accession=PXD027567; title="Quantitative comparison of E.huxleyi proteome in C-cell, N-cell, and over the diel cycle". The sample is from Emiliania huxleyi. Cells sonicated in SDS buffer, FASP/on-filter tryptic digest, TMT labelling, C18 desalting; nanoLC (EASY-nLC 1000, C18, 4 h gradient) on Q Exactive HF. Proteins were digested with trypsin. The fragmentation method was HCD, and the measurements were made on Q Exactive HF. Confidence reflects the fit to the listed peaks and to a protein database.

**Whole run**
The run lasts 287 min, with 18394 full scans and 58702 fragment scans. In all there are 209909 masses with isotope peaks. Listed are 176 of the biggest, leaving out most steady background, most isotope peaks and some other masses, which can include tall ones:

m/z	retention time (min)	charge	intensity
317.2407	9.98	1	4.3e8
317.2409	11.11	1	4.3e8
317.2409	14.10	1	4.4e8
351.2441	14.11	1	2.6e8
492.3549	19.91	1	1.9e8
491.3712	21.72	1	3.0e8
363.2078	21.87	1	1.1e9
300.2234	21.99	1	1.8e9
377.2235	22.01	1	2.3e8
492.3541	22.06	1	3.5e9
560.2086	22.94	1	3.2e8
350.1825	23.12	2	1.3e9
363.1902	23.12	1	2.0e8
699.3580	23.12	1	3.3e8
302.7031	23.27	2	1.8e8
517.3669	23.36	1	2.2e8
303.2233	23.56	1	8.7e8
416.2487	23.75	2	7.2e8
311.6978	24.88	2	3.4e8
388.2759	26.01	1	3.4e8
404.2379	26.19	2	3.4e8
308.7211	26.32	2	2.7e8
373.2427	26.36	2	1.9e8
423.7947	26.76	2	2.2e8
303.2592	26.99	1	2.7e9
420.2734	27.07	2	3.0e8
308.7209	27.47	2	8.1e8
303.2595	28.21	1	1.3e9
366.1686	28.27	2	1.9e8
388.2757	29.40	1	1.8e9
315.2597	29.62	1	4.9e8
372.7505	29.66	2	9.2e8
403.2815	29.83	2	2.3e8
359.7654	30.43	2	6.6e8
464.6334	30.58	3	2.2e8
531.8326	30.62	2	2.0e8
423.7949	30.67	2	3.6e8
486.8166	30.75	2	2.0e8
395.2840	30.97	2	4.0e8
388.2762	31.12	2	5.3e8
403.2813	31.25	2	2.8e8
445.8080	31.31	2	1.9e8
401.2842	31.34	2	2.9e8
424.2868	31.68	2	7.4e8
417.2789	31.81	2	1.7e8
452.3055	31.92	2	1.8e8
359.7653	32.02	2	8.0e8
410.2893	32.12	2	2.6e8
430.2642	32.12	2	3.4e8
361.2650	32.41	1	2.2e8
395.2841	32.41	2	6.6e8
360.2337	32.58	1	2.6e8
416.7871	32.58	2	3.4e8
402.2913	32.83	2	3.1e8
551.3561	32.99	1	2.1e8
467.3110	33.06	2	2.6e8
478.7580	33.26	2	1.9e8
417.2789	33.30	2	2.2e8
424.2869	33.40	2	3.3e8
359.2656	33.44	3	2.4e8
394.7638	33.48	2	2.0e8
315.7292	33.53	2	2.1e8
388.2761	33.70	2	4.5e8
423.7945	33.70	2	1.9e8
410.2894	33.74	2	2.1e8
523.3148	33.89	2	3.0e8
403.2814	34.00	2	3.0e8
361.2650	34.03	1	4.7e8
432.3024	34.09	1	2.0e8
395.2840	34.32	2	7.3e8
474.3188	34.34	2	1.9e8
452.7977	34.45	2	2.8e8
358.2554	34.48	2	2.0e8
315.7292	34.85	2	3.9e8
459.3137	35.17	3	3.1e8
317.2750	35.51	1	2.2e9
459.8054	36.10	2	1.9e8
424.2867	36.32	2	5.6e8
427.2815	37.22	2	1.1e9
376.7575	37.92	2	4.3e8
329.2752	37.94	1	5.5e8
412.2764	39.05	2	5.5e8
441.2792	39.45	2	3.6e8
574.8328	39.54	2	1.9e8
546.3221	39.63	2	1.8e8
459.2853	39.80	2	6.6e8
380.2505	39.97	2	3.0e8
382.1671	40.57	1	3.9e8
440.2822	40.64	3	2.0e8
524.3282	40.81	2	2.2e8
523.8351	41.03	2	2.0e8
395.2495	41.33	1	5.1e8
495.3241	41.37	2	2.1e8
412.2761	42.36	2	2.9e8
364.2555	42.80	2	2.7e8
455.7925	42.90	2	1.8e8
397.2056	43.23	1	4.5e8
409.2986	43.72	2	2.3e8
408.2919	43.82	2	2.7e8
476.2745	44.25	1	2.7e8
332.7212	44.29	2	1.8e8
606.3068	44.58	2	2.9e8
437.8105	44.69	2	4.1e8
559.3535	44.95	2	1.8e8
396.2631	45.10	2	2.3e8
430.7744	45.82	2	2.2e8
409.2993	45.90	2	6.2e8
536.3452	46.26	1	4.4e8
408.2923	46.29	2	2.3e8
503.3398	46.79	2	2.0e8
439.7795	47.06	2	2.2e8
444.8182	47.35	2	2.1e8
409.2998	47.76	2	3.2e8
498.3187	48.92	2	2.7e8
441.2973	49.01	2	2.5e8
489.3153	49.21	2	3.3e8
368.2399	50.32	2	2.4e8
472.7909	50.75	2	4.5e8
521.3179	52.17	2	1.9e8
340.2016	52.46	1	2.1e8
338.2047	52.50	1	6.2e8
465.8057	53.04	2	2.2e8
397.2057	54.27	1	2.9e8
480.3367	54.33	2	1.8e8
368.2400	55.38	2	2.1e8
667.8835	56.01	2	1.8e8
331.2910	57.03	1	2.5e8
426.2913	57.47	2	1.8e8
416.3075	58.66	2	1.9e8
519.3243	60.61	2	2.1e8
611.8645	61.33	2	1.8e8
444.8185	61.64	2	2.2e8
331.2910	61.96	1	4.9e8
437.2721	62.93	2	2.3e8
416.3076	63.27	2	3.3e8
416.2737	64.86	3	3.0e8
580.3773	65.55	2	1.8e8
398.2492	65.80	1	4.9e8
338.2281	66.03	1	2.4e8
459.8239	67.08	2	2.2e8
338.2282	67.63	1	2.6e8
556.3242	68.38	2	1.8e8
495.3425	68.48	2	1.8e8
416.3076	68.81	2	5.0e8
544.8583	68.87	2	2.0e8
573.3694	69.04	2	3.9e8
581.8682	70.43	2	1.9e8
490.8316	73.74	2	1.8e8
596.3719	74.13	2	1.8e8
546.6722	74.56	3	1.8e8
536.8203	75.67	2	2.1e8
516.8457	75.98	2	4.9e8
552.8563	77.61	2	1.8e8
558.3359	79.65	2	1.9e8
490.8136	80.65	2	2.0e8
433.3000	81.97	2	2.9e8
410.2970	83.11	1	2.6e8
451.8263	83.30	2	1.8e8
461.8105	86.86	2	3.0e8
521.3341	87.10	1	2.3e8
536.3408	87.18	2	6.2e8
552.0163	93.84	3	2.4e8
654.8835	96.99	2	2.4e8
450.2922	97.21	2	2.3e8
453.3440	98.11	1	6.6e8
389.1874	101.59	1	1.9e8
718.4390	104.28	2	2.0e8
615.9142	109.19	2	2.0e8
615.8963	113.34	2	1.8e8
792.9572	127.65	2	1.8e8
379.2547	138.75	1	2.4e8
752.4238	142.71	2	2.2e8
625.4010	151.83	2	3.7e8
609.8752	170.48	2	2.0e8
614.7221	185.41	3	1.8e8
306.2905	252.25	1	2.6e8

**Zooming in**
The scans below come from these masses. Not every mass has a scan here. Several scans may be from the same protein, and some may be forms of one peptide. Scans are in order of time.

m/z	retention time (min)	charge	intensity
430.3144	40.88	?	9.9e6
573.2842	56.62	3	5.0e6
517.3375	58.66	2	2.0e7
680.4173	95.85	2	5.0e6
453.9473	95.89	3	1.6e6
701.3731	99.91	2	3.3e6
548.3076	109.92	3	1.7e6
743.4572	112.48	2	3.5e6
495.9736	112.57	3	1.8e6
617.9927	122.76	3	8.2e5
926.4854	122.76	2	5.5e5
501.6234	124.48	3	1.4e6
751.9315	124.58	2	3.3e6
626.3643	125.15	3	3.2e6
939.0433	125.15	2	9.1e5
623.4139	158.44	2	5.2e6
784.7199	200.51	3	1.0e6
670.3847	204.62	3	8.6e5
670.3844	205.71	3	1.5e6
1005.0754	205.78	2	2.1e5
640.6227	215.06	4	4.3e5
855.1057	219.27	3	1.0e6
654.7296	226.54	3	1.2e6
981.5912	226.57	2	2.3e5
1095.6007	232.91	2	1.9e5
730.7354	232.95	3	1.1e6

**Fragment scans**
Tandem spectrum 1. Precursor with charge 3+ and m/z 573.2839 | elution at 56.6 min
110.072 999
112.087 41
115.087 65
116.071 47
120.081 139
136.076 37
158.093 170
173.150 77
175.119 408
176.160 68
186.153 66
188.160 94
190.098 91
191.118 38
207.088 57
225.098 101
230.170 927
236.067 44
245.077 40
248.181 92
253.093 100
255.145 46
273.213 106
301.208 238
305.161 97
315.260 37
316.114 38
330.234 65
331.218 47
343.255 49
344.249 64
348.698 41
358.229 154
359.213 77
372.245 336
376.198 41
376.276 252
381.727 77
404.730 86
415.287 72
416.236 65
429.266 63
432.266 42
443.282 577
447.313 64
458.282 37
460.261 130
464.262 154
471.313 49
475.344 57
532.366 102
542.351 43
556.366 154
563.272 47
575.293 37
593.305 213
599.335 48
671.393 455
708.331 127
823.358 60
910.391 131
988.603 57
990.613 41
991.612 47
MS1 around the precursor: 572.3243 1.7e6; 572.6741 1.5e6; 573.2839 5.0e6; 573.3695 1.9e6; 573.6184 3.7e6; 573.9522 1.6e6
First choice: [TMT6plex]-AAAIDHSDDEAAFR
Estimated probability: 0.99
Source protein: CCT-beta (EMIHUDRAFT_455478, R1FH50)
What each peak is:
ion	m/z
y1	175.119
y4	464.262
y5	593.305
y6	708.331
y7	823.358
y8	910.391
b1	301.208
b2	372.245
b3	443.282
b4	556.366
b5	671.393
b6^2+	404.730
b9^2+	563.272
y1-17	158.093
y2-17	305.161
y3-17	376.198
y5-18	575.293
a1	273.213
a2	344.249
a3	415.287
int(HS-18)	207.088
int(HS)	225.098
int(DE)	245.077
int(DH)	253.093
int(DEA)	316.114
immonium H	110.072
immonium R-17	112.087
immonium F	120.081
whole tag	230.170

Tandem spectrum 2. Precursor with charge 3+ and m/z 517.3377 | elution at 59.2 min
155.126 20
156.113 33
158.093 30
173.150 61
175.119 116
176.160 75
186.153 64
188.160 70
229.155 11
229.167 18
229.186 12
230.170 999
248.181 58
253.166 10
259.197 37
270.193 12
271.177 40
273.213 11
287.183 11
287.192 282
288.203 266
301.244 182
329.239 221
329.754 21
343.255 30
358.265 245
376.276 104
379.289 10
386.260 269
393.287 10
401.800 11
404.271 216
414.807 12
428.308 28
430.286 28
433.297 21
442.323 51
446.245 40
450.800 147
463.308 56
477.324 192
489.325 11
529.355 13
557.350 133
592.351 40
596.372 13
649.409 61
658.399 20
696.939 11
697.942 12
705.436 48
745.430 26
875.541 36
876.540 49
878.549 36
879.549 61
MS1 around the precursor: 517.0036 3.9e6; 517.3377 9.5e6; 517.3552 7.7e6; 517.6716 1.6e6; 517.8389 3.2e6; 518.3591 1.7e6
First choice: [TMT6plex]-VK[TMT6plex]VDSVSK[TMT6plex] selected as M+1
Estimated probability: 0.98
Source protein: CCT-beta (EMIHUDRAFT_455478, R1FH50)
What each peak is:
ion	m/z
y1	376.276
y2	463.308
y4	649.409
b1	329.239
b3^2+	393.287
b4^2+	450.800
y1-18	358.265
a1	301.244
whole tag	230.170

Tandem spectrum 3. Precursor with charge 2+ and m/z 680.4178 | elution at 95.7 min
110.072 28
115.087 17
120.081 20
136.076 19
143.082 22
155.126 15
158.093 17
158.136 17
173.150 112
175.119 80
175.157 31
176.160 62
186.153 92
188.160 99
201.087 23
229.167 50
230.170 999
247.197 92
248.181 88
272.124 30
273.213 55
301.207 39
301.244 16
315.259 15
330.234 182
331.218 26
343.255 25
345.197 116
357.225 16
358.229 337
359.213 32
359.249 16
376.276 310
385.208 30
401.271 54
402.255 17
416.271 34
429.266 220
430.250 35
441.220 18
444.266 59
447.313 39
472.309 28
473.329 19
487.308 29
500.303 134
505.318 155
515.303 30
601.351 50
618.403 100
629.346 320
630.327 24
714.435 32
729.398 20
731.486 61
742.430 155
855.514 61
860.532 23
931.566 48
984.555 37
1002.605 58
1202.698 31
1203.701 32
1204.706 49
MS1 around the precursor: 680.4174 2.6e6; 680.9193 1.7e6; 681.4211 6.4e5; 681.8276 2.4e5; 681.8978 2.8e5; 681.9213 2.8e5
First choice: [TMT6plex]-QAAELIEK[TMT6plex]
Estimated probability: 0.99
Source protein: CCT-beta (EMIHUDRAFT_455478, R1FH50)
What each peak is:
ion	m/z
y1	376.276
y2	505.318
y3	618.403
y4	731.486
y5	860.532
y6	931.566
y7	1002.605
b1	358.229
b2	429.266
b3	500.303
b4	629.346
b5	742.430
b6	855.514
b7	984.555
y1-17	359.249
y2-18	487.308
a1	330.234
a2	401.271
a3	472.309
a4	601.351
a5	714.435
int(AA-28)	115.087
int(AA)	143.082
int(AE)	201.087
int(AAE)	272.124
int(AAEL)	385.208
whole tag	230.170

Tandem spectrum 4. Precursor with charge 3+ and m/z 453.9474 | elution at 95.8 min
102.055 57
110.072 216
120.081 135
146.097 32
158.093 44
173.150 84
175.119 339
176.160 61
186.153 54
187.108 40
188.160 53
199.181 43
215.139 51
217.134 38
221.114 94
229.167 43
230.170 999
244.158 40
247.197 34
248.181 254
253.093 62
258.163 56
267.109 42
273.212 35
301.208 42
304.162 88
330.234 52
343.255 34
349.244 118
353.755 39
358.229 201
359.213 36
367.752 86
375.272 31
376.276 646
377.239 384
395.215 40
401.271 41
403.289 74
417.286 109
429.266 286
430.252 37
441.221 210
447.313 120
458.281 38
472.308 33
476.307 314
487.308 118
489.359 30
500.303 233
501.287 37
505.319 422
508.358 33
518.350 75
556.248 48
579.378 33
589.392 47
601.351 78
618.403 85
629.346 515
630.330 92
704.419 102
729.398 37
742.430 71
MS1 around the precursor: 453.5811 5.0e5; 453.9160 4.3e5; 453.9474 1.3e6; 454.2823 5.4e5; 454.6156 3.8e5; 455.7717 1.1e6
The same neutral mass as scan 3, at another charge and at about the same time. The peaks in common include scan 3's b1, b2, b3, b4, b5, y1, y2 and y3.
First choice: [TMT6plex]-QAAELIEK[TMT6plex]
Estimated probability: 0.99
Source protein: CCT-beta (EMIHUDRAFT_455478, R1FH50)
What each peak is:
ion	m/z
y1	376.276
y2	505.319
y3	618.403
b1	358.229
b2	429.266
b3	500.303
b4	629.346
b5	742.430
y2-18	487.308
y2-18^2+	244.158
a1	330.234
a2	401.271
a3	472.308
a4	601.351
immonium E	102.055
whole tag	230.170

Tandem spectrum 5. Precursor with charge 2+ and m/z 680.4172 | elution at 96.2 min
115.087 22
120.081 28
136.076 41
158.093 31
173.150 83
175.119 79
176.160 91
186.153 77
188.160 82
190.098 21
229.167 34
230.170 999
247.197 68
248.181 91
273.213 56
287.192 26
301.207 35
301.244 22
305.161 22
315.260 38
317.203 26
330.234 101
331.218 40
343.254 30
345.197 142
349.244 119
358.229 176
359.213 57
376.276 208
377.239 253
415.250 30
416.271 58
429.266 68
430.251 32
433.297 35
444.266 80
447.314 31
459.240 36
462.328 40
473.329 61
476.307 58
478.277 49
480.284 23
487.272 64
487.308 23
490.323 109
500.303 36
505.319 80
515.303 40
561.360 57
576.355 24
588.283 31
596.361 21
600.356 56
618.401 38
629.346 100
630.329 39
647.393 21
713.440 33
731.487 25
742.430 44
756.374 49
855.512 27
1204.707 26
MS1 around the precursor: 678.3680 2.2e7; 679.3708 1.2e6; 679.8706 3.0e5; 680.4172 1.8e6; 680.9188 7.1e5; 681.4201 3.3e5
The same neutral mass as scan 4, in a different charge state and at about the same time. Shared peaks include that scan's b1, b2, b3, b4, b5, y1, y2 and y3.
First choice: [TMT6plex]-QAAELIEK[TMT6plex]
Estimated probability: 0.99
Source protein: CCT-beta (EMIHUDRAFT_455478, R1FH50)
What each peak is:
ion	m/z
y1	376.276
y2	505.319
y3	618.401
y4	731.487
b1	358.229
b2	429.266
b3	500.303
b4	629.346
b5	742.430
b6	855.512
y2-18	487.308
a1	330.234
whole tag	230.170

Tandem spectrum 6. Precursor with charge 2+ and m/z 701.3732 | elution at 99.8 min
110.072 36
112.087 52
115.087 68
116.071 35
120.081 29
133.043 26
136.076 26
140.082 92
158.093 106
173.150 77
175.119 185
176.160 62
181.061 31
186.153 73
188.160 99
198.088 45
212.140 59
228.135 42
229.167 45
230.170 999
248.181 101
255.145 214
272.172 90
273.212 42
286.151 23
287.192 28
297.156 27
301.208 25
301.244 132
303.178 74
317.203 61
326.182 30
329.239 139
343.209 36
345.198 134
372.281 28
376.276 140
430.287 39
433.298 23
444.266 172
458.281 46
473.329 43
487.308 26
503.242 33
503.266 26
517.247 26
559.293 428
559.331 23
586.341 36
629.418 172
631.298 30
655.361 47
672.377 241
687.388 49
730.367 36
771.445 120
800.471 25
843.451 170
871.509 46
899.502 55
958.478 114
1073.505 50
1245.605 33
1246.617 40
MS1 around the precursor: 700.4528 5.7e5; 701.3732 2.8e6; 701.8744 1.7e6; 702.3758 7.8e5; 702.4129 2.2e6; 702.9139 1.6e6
First choice: [TMT6plex]-VDDIVQC[Carbamidomethyl]APR
Estimated probability: 0.99
Source protein: CCT-beta (EMIHUDRAFT_455478, R1FH50)
What each peak is:
ion	m/z
y1	175.119
y2	272.172
y3	343.209
y4	503.242
y5	631.298
y6	730.367
y7	843.451
y8	958.478
y9	1073.505
b1	329.239
b2	444.266
b3	559.293
b4	672.377
b5	771.445
b6	899.502
y1-17	158.093
y2-17	255.145
y3-17	326.182
a1	301.244
a6	871.509
int(VQ)	228.135
immonium R-17	112.087
immonium C(cam)	133.043
whole tag	230.170

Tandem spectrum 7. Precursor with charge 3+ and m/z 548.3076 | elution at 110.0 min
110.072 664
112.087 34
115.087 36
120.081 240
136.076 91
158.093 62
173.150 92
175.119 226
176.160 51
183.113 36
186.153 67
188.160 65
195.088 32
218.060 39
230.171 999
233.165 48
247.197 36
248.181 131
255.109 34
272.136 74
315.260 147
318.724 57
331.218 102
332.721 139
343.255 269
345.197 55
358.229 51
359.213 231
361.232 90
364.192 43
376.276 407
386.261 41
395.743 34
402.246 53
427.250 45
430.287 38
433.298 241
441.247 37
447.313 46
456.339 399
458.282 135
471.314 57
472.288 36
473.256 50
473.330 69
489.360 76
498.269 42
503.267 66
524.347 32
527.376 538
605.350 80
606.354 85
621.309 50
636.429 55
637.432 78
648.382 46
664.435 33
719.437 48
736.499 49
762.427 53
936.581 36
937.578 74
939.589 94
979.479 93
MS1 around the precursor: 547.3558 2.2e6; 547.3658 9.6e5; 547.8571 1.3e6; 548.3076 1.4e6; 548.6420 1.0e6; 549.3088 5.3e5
First choice: [TMT6plex]-ILAHGC[Carbamidomethyl]NVFINR
Estimated probability: 0.99
Source protein: CCT-beta (EMIHUDRAFT_455478, R1FH50)
What each peak is:
ion	m/z
y1	175.119
y3	402.246
y5	648.382
y6	762.427
y8	979.479
b1	343.255
b2	456.339
b3	527.376
b4	664.435
b4^2+	332.721
b5^2+	361.232
b6^2+	441.247
b7^2+	498.269
y1-17	158.093
y2-17	272.136
a1	315.260
int(HG)	195.088
int(GC[Carbamidomethyl])	218.060
immonium H	110.072
immonium R-17	112.087
immonium F	120.081
whole tag	230.171

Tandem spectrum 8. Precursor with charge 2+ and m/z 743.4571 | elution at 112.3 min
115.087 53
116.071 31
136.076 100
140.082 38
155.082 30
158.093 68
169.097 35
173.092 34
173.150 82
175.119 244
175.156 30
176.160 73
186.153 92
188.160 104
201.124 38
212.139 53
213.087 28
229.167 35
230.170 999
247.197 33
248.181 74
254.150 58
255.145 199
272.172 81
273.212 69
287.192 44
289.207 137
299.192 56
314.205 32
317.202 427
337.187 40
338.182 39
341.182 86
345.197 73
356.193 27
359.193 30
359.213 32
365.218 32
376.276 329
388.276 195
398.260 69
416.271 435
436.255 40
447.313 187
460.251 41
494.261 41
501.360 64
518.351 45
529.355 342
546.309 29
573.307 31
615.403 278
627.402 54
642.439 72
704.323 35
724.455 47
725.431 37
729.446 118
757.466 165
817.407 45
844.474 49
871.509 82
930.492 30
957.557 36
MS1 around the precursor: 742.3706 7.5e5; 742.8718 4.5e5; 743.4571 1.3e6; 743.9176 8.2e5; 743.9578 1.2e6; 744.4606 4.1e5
First choice: [TMT6plex]-SVLIDNPAAK[TMT6plex]
Estimated probability: 0.99
Source protein: CCT-beta (EMIHUDRAFT_455478, R1FH50)
What each peak is:
ion	m/z
y1	376.276
y2	447.313
y3	518.351
y4	615.403
y5	729.446
y6	844.474
y7	957.557
b1	317.202
b2	416.271
b3	529.355
b4	642.439
b5	757.466
b6	871.509
b2-18	398.260
a1	289.207
a2	388.276
a3	501.360
int(PA)	169.097
whole tag	230.170

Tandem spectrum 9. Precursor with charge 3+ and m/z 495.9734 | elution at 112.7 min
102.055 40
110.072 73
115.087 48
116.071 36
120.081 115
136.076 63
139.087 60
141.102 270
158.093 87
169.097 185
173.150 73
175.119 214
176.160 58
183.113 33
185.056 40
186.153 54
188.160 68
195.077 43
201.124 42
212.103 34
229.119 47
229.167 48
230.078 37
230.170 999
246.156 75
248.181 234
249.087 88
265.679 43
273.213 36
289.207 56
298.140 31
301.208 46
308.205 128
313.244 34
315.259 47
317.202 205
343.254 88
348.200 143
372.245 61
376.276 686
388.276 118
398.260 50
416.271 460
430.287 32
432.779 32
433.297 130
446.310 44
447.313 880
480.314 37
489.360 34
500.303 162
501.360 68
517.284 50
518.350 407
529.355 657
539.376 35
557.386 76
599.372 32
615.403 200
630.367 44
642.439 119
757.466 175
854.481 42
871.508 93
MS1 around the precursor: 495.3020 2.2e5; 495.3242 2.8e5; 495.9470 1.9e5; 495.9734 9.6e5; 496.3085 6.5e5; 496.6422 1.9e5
The same neutral mass as scan 8, at another charge and at about the same time. Shared peaks include that scan's b3, b4, b5, b6, y1, y2, y3 and y4.
First choice: [TMT6plex]-SVLIDNPAAK[TMT6plex]
Estimated probability: 0.99
Source protein: CCT-beta (EMIHUDRAFT_455478, R1FH50)
What each peak is:
ion	m/z
y1	376.276
y2	447.313
y3	518.350
y4	615.403
y4^2+	308.205
b1	317.202
b2	416.271
b3	529.355
b4	642.439
b5	757.466
b6	871.508
y2-17	430.287
b2-18	398.260
b6-17	854.481
a1	289.207
a2	388.276
a3	501.360
int(PA-28)	141.102
int(PA)	169.097
int(ID-28)	201.124
int(NP)	212.103
int(ID)	229.119
int(DN)	230.078
whole tag	230.170

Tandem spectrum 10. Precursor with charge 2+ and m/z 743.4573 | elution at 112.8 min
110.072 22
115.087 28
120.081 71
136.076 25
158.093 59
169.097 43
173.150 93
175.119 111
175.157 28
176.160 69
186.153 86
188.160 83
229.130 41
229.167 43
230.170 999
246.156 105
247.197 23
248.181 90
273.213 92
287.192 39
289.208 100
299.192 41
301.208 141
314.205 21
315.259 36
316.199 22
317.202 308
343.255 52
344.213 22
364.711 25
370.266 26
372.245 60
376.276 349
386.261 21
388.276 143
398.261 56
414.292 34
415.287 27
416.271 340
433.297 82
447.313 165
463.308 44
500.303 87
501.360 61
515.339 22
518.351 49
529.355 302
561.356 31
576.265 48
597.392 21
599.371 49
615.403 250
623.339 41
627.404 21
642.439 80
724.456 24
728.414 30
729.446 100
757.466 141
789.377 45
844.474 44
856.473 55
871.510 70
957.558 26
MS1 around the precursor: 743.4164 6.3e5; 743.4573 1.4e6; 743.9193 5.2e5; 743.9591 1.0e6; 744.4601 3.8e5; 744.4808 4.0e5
Same precursor as scan 8. The peaks in common include that scan's b6, y1, y2, y3, y4, y5, y6 and y7.
First choice: [TMT6plex]-SVLIDNPAAK[TMT6plex]
Estimated probability: 0.99
Source protein: CCT-beta (EMIHUDRAFT_455478, R1FH50)
What each peak is:
ion	m/z
y1	376.276
y2	447.313
y3	518.351
y4	615.403
y5	729.446
y6	844.474
y7	957.558
b1	317.202
b2	416.271
b3	529.355
b4	642.439
b5	757.466
b6	871.510
y4-18	597.392
b2-18	398.261
a1	289.208
a2	388.276
a3	501.360
int(PA)	169.097
whole tag	230.170

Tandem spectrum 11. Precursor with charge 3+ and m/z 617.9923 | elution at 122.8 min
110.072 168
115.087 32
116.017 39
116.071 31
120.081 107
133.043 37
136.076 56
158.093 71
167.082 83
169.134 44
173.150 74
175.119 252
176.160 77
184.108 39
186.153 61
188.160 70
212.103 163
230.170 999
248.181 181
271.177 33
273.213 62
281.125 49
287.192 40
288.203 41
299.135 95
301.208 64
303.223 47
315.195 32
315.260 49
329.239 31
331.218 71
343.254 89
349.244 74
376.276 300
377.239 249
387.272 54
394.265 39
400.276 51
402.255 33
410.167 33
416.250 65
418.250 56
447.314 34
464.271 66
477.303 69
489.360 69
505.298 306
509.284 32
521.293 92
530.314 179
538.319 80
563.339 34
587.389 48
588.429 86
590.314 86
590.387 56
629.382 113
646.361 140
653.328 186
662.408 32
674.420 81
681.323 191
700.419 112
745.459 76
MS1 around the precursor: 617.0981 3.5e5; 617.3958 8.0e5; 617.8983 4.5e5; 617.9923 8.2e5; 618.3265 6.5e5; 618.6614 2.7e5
First choice: [TMT6plex]-FSGC[Carbamidomethyl]PNSQASSIVLR
Estimated probability: 0.99
Source protein: CCT-beta (EMIHUDRAFT_455478, R1FH50)
What each peak is:
ion	m/z
y1	175.119
y2	288.203
y3	387.272
y5	587.389
y6	674.420
y7	745.459
b1	377.239
b2	464.271
b3	521.293
b4	681.323
y1-17	158.093
y2-17	271.177
a1	349.244
a4	653.328
int(PNS-18)	281.125
int(PNS)	299.135
immonium F	120.081
immonium C(cam)	133.043
whole tag	230.170

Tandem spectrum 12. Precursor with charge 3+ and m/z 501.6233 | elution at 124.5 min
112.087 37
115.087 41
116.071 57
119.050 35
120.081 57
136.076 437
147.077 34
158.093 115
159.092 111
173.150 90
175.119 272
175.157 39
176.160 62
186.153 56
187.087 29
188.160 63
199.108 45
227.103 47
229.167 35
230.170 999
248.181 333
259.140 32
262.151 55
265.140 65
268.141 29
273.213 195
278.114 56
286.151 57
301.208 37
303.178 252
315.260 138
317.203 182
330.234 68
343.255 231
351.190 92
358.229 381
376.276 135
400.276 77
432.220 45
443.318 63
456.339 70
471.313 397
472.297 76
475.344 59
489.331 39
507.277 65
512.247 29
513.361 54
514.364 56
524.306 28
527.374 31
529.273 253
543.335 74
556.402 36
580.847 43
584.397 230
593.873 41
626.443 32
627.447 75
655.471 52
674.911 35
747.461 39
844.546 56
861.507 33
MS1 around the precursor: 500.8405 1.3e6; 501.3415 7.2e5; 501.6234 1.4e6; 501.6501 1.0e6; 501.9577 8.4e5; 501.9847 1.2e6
First choice: [TMT6plex]-QLIYNLPEQR
Estimated probability: 0.99
Source protein: CCT-beta (EMIHUDRAFT_455478, R1FH50)
What each peak is:
ion	m/z
y1	175.119
y2	303.178
y3	432.220
y4	529.273
y4^2+	265.140
b1	358.229
b2	471.313
b3	584.397
b4	747.461
b5	861.507
y1-17	158.093
y2-17	286.151
y4-17	512.247
a1	330.234
a2	443.318
a3	556.402
immonium R-17	112.087
immonium Y	136.076
whole tag	230.170

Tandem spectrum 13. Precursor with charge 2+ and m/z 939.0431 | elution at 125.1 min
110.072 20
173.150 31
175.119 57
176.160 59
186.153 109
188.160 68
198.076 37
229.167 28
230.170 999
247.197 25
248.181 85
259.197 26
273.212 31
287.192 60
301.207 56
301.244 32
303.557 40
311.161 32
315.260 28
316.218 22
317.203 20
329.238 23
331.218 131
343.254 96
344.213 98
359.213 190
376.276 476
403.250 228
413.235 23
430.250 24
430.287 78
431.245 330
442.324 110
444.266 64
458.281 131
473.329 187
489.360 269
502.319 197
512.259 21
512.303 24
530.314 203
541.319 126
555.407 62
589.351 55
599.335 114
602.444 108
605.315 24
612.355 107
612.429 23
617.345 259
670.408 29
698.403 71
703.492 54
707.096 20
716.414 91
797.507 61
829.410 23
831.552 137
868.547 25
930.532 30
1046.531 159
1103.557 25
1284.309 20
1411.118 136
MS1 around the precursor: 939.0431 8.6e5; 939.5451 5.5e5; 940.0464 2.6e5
First choice: [TMT6plex]-GGSVSVTNDGATILK[TMT6plex]
Estimated probability: 0.99
Source protein: CCT-beta (EMIHUDRAFT_455478, R1FH50)
What each peak is:
ion	m/z
y1	376.276
y2	489.360
y3	602.444
y4	703.492
y6	831.552
b1	287.192
b2	344.213
b3	431.245
b4	530.314
b5	617.345
b6	716.414
b9	1046.531
b10	1103.557
b3-18	413.235
b4-18	512.303
b5-18	599.335
b6-18	698.403
a1	259.197
a2	316.218
a3	403.250
a4	502.319
a5	589.351
precursor-17^2+	930.532
whole tag	230.170

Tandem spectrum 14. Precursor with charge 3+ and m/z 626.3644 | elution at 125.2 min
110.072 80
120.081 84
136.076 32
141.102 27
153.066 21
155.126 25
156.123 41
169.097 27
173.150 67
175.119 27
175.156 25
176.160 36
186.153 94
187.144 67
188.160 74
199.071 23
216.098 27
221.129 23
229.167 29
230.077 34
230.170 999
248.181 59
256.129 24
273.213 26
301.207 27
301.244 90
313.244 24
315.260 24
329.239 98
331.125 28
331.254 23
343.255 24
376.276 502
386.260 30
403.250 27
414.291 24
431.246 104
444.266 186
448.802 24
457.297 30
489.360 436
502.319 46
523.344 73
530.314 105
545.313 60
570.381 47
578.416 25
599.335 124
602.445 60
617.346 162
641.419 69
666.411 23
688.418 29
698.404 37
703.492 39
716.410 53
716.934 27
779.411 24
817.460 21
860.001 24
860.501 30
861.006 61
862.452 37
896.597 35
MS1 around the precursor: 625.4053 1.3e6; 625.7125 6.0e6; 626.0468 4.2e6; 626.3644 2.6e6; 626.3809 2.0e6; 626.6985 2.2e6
Same neutral mass as scan 13, at another charge and at about the same time. Recurring here: scan 13's b3, b4, b5, b6, y1, y2, y3 and y4.
First choice: [TMT6plex]-GGSVSVTNDGATILK[TMT6plex]
Estimated probability: 0.99
Source protein: CCT-beta (EMIHUDRAFT_455478, R1FH50)
What each peak is:
ion	m/z
y1	376.276
y2	489.360
y3	602.445
y4	703.492
b3	431.246
b4	530.314
b5	617.346
b6	716.410
b7	817.460
b5-18	599.335
b6-18	698.404
a3	403.250
a4	502.319
a6	688.418
int(TND)	331.125
whole tag	230.170

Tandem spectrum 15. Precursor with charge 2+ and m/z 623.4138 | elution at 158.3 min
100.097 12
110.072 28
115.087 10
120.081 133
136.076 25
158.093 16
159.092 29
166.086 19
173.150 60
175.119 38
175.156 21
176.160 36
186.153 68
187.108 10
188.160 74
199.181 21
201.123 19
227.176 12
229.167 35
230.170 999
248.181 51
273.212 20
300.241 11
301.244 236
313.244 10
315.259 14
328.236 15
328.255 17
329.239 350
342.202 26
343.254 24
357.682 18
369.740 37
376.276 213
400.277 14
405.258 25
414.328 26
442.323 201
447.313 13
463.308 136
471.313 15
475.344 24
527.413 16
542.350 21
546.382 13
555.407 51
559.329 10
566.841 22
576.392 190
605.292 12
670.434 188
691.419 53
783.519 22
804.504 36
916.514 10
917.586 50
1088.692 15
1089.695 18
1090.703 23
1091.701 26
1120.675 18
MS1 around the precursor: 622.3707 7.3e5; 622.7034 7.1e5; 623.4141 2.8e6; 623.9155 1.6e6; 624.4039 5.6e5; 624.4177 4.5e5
First choice: [TMT6plex]-VLIDISK[TMT6plex]
Estimated probability: 0.99
Source protein: CCT-beta (EMIHUDRAFT_455478, R1FH50)
What each peak is:
ion	m/z
y1	376.276
y2	463.308
y3	576.392
y4	691.419
y5	804.504
y6	917.586
b1	329.239
b2	442.323
b3	555.407
b4	670.434
b5	783.519
a1	301.244
a2	414.328
a3	527.413
int(LI-28)	199.181
int(IS)	201.123
int(LI)	227.176
int(LID)	342.202
whole tag	230.170

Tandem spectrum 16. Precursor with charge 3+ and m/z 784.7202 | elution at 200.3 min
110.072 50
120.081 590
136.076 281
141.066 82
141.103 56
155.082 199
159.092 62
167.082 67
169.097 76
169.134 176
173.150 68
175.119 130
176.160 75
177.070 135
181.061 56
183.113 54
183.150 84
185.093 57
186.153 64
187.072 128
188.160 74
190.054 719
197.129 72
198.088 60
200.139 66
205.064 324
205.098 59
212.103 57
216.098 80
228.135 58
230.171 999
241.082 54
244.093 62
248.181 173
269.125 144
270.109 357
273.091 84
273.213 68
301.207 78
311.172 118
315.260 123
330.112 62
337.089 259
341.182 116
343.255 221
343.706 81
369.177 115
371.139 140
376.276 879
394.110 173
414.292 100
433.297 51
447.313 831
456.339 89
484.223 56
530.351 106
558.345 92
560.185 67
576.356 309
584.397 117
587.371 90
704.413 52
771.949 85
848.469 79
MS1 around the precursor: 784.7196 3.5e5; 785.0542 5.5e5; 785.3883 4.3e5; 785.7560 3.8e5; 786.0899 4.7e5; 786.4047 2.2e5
First choice: [Acetyl]-M[Oxidation]M[Oxidation]GPSLGPVNLFGEGSQEAK[TMT6plex]
Estimated probability: 0.90
Source protein: CCT-beta (EMIHUDRAFT_455478, R1FH50)
What each peak is:
ion	m/z
y1	376.276
y2	447.313
y3	576.356
y4	704.413
y6	848.469
b1	190.054
b2	337.089
b3	394.110
y3-18	558.345
y4-18^2+	343.706
b2-64	273.091
b3-64	330.112
b5-18	560.185
int(GEG)	244.093
int(PVN)	311.172
immonium F	120.081
whole tag	230.171

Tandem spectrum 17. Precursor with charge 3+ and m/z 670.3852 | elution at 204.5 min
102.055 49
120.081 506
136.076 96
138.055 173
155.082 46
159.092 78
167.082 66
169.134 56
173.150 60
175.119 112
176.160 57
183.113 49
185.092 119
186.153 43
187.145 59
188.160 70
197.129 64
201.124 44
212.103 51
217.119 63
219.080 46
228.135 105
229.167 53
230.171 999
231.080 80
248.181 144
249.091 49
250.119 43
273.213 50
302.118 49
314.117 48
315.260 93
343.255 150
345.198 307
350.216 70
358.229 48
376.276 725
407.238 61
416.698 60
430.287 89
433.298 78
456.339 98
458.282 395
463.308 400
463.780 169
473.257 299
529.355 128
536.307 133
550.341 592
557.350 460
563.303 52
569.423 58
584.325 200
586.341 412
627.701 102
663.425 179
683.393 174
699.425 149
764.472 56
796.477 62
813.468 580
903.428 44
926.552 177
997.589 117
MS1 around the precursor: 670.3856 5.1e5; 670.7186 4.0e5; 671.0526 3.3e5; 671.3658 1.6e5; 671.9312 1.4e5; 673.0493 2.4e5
First choice: [TMT6plex]-QDLLNIAM[Oxidation]TTLSSK[TMT6plex]
Estimated probability: 0.99
Source protein: CCT-beta (EMIHUDRAFT_455478, R1FH50)
What each peak is:
ion	m/z
y1	376.276
y2	463.308
y3	550.341
y4	663.425
y5	764.472
b1	358.229
b2	473.257
b3	586.341
b4	699.425
b5	813.468
b6	926.552
b7	997.589
whole tag	230.171

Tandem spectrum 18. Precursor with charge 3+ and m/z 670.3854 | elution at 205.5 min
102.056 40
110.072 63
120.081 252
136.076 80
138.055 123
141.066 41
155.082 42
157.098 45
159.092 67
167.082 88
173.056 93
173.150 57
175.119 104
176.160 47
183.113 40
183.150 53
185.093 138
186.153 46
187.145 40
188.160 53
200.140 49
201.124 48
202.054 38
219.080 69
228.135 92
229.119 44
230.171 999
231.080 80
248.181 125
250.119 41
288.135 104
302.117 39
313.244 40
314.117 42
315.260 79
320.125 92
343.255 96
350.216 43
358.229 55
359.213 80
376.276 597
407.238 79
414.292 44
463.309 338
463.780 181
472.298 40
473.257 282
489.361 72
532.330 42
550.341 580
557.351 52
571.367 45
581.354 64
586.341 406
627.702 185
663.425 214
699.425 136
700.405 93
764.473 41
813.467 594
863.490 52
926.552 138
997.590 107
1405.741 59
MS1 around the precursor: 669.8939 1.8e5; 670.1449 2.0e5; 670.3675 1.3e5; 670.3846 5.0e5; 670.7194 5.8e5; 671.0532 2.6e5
The same precursor as scan 17. Recurring here: that scan's b5, b6, b7, y1, y2, y3, y4 and y5.
First choice: [TMT6plex]-QDLLNIAM[Oxidation]TTLSSK[TMT6plex]
Estimated probability: 0.99
Source protein: CCT-beta (EMIHUDRAFT_455478, R1FH50)
What each peak is:
ion	m/z
y1	376.276
y2	463.309
y3	550.341
y4	663.425
y5	764.473
b1	358.229
b2	473.257
b3	586.341
b4	699.425
b5	813.467
b6	926.552
b7	997.590
y3-18	532.330
int(LS-18)	183.113
int(LN-28)	200.140
int(LS)	201.124
int(AM[Oxidation])	219.080
int(LN)	228.135
int(DL)	229.119
whole tag	230.171

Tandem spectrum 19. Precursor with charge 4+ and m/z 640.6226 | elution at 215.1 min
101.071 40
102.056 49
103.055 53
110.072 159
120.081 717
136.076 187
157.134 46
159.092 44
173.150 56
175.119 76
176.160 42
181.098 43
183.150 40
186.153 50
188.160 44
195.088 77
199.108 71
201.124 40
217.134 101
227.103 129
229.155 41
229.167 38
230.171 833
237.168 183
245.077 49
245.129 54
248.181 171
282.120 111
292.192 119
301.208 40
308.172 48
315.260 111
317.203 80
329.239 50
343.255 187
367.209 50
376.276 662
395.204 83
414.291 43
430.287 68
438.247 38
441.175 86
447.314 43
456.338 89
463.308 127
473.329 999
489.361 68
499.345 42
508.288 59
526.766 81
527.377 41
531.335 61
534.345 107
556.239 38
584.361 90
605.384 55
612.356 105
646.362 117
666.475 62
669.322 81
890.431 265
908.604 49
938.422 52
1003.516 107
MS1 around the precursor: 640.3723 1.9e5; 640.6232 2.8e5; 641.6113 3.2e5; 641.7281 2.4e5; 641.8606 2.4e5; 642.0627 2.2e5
First choice: unidentified

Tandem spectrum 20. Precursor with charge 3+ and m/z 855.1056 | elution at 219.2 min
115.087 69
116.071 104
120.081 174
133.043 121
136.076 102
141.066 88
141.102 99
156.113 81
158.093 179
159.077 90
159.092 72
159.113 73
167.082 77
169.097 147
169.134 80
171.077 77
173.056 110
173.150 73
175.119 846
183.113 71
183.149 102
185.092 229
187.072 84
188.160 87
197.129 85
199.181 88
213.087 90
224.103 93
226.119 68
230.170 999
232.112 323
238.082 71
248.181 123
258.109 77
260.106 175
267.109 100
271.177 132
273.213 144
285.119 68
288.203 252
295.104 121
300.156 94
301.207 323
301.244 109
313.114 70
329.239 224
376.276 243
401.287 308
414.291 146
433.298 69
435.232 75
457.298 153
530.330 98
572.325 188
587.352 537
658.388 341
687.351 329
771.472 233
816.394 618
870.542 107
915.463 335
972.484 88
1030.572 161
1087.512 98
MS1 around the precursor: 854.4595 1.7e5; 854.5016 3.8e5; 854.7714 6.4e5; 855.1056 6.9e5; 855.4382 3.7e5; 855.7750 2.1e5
First choice: [TMT6plex]-VQDDEVGDGTTSVC[Carbamidomethyl]VLAGELLR selected as M+1
Estimated probability: 0.99
Source protein: CCT-beta (EMIHUDRAFT_455478, R1FH50)
What each peak is:
ion	m/z
y1	175.119
y2	288.203
y3	401.287
y4	530.330
y5	587.352
y6	658.388
y7	771.472
y8	870.542
y9	1030.572
b1	329.239
b2	457.298
b3	572.325
b4	687.351
b5	816.394
b6	915.463
b7	972.484
b8	1087.512
y1-17	158.093
y2-17	271.177
a1	301.244
int(GT-18)	141.066
int(GT)	159.077
int(GD)	173.056
int(GE)	187.072
int(VC[Carbamidomethyl]-28)	232.112
int(AGE)	258.109
int(VC[Carbamidomethyl])	260.106
int(GEL)	300.156
immonium C(cam)	133.043
whole tag	230.170

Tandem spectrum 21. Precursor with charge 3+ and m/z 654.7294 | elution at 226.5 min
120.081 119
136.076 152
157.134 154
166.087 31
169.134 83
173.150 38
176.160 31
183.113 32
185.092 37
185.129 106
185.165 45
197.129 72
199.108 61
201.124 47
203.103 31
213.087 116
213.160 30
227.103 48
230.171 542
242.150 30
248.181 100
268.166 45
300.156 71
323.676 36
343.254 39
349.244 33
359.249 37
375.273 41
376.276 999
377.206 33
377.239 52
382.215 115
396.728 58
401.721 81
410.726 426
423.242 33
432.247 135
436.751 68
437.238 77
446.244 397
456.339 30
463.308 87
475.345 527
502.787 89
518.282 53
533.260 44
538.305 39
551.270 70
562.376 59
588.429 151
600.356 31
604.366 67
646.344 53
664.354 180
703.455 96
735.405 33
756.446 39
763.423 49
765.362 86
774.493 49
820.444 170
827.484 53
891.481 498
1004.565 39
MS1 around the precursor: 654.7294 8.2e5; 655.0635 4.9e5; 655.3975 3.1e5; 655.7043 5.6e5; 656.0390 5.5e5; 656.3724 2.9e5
First choice: [TMT6plex]-M[Oxidation]SSIVGALAIADLVK[TMT6plex]
Estimated probability: 0.99
Source protein: CCT-beta (EMIHUDRAFT_455478, R1FH50)
What each peak is:
ion	m/z
y1	376.276
y2	475.345
y3	588.429
y4	703.455
y5	774.493
b1	377.206
b3	551.270
b4	664.354
b5	763.423
b6	820.444
b7	891.481
b8	1004.565
y1-17	359.249
b3-18	533.260
b4-64	600.356
b4-18	646.344
b6-64	756.446
b7-64	827.484
int(AL-28)	157.134
int(SI-18)	183.113
int(AL)	185.129
int(IV-28)	185.165
int(SI)	201.124
int(IV)	213.160
int(GAL)	242.150
int(IAD)	300.156
whole tag	230.171

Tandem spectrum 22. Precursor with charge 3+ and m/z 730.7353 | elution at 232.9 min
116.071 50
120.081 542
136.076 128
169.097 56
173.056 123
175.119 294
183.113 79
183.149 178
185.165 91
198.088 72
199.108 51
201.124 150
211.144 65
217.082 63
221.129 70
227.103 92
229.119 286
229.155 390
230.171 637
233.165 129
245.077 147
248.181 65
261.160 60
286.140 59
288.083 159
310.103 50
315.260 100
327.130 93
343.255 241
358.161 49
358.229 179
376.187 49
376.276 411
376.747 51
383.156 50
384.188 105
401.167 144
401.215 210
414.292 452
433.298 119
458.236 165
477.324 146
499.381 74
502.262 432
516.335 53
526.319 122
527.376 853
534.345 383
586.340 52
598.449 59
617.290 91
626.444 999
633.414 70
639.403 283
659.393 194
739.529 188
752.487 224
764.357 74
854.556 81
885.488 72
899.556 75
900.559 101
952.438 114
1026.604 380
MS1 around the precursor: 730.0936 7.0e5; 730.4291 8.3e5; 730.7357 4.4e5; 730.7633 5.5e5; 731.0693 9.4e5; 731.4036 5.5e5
First choice: [TMT6plex]-LALVLDGDIVSTFDTPER
Estimated probability: 0.99
Source protein: CCT-beta (EMIHUDRAFT_455478, R1FH50)
What each peak is:
ion	m/z
y1	175.119
y3	401.215
y4	502.262
y5	617.290
y6	764.357
y8	952.438
b1	343.255
b2	414.292
b3	527.376
b4	626.444
b5	739.529
b6	854.556
b8	1026.604
y3-17	384.188
a1	315.260
a3	499.381
a4	598.449
int(DG)	173.056
int(TP)	199.108
int(LD-28)	201.124
int(DT)	217.082
int(PE)	227.103
int(LD)	229.119
int(LDG)	286.140
int(DGD)	288.083
int(LDGD)	401.167
immonium F	120.081
whole tag	230.171

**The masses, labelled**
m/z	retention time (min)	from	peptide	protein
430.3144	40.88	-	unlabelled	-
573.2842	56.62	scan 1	[TMT6plex]-AAAIDHSDDEAAFR	CCT-beta (R1FH50)
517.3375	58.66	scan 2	[TMT6plex]-VK[TMT6plex]VDSVSK[TMT6plex] selected as M+1	CCT-beta (R1FH50)
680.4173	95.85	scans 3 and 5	[TMT6plex]-QAAELIEK[TMT6plex]	CCT-beta (R1FH50)
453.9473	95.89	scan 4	[TMT6plex]-QAAELIEK[TMT6plex]	CCT-beta (R1FH50)
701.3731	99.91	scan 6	[TMT6plex]-VDDIVQC[Carbamidomethyl]APR	CCT-beta (R1FH50)
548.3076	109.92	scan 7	[TMT6plex]-ILAHGC[Carbamidomethyl]NVFINR	CCT-beta (R1FH50)
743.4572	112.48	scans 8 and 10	[TMT6plex]-SVLIDNPAAK[TMT6plex]	CCT-beta (R1FH50)
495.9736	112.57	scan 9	[TMT6plex]-SVLIDNPAAK[TMT6plex]	CCT-beta (R1FH50)
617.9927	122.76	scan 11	[TMT6plex]-FSGC[Carbamidomethyl]PNSQASSIVLR	CCT-beta (R1FH50)
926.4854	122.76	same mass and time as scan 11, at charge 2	[TMT6plex]-FSGC[Carbamidomethyl]PNSQASSIVLR	CCT-beta (R1FH50)
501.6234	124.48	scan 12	[TMT6plex]-QLIYNLPEQR	CCT-beta (R1FH50)
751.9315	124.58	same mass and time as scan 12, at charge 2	[TMT6plex]-QLIYNLPEQR	CCT-beta (R1FH50)
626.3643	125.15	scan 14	[TMT6plex]-GGSVSVTNDGATILK[TMT6plex]	CCT-beta (R1FH50)
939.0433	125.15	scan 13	[TMT6plex]-GGSVSVTNDGATILK[TMT6plex]	CCT-beta (R1FH50)
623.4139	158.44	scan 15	[TMT6plex]-VLIDISK[TMT6plex]	CCT-beta (R1FH50)
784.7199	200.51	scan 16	[Acetyl]-M[Oxidation]M[Oxidation]GPSLGPVNLFGEGSQEAK[TMT6plex]	CCT-beta (R1FH50)
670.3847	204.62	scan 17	[TMT6plex]-QDLLNIAM[Oxidation]TTLSSK[TMT6plex]	CCT-beta (R1FH50)
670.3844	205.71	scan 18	[TMT6plex]-QDLLNIAM[Oxidation]TTLSSK[TMT6plex]	CCT-beta (R1FH50)
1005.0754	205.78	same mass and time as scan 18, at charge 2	[TMT6plex]-QDLLNIAM[Oxidation]TTLSSK[TMT6plex]	CCT-beta (R1FH50)
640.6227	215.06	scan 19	unlabelled	-
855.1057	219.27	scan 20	[TMT6plex]-VQDDEVGDGTTSVC[Carbamidomethyl]VLAGELLR selected as M+1	CCT-beta (R1FH50)
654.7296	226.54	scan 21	[TMT6plex]-M[Oxidation]SSIVGALAIADLVK[TMT6plex]	CCT-beta (R1FH50)
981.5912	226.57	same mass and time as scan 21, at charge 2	[TMT6plex]-M[Oxidation]SSIVGALAIADLVK[TMT6plex]	CCT-beta (R1FH50)
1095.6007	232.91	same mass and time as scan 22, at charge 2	[TMT6plex]-LALVLDGDIVSTFDTPER	CCT-beta (R1FH50)
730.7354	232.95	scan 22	[TMT6plex]-LALVLDGDIVSTFDTPER	CCT-beta (R1FH50)

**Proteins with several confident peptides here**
- Scans 1, 2, 3, 4, 5, 6, 7, 8, 9, 10, 11, 12, 13, 14, 15, 16, 17, 18, 20, 21 and 22: 15 peptides of CCT-beta (EMIHUDRAFT_455478, R1FH50). These scans cover residues 1-20, 26-40, 58-119, 143-170, 220-227, 246-267, 287-304, 337-351 and 489-498 of its 502 residues.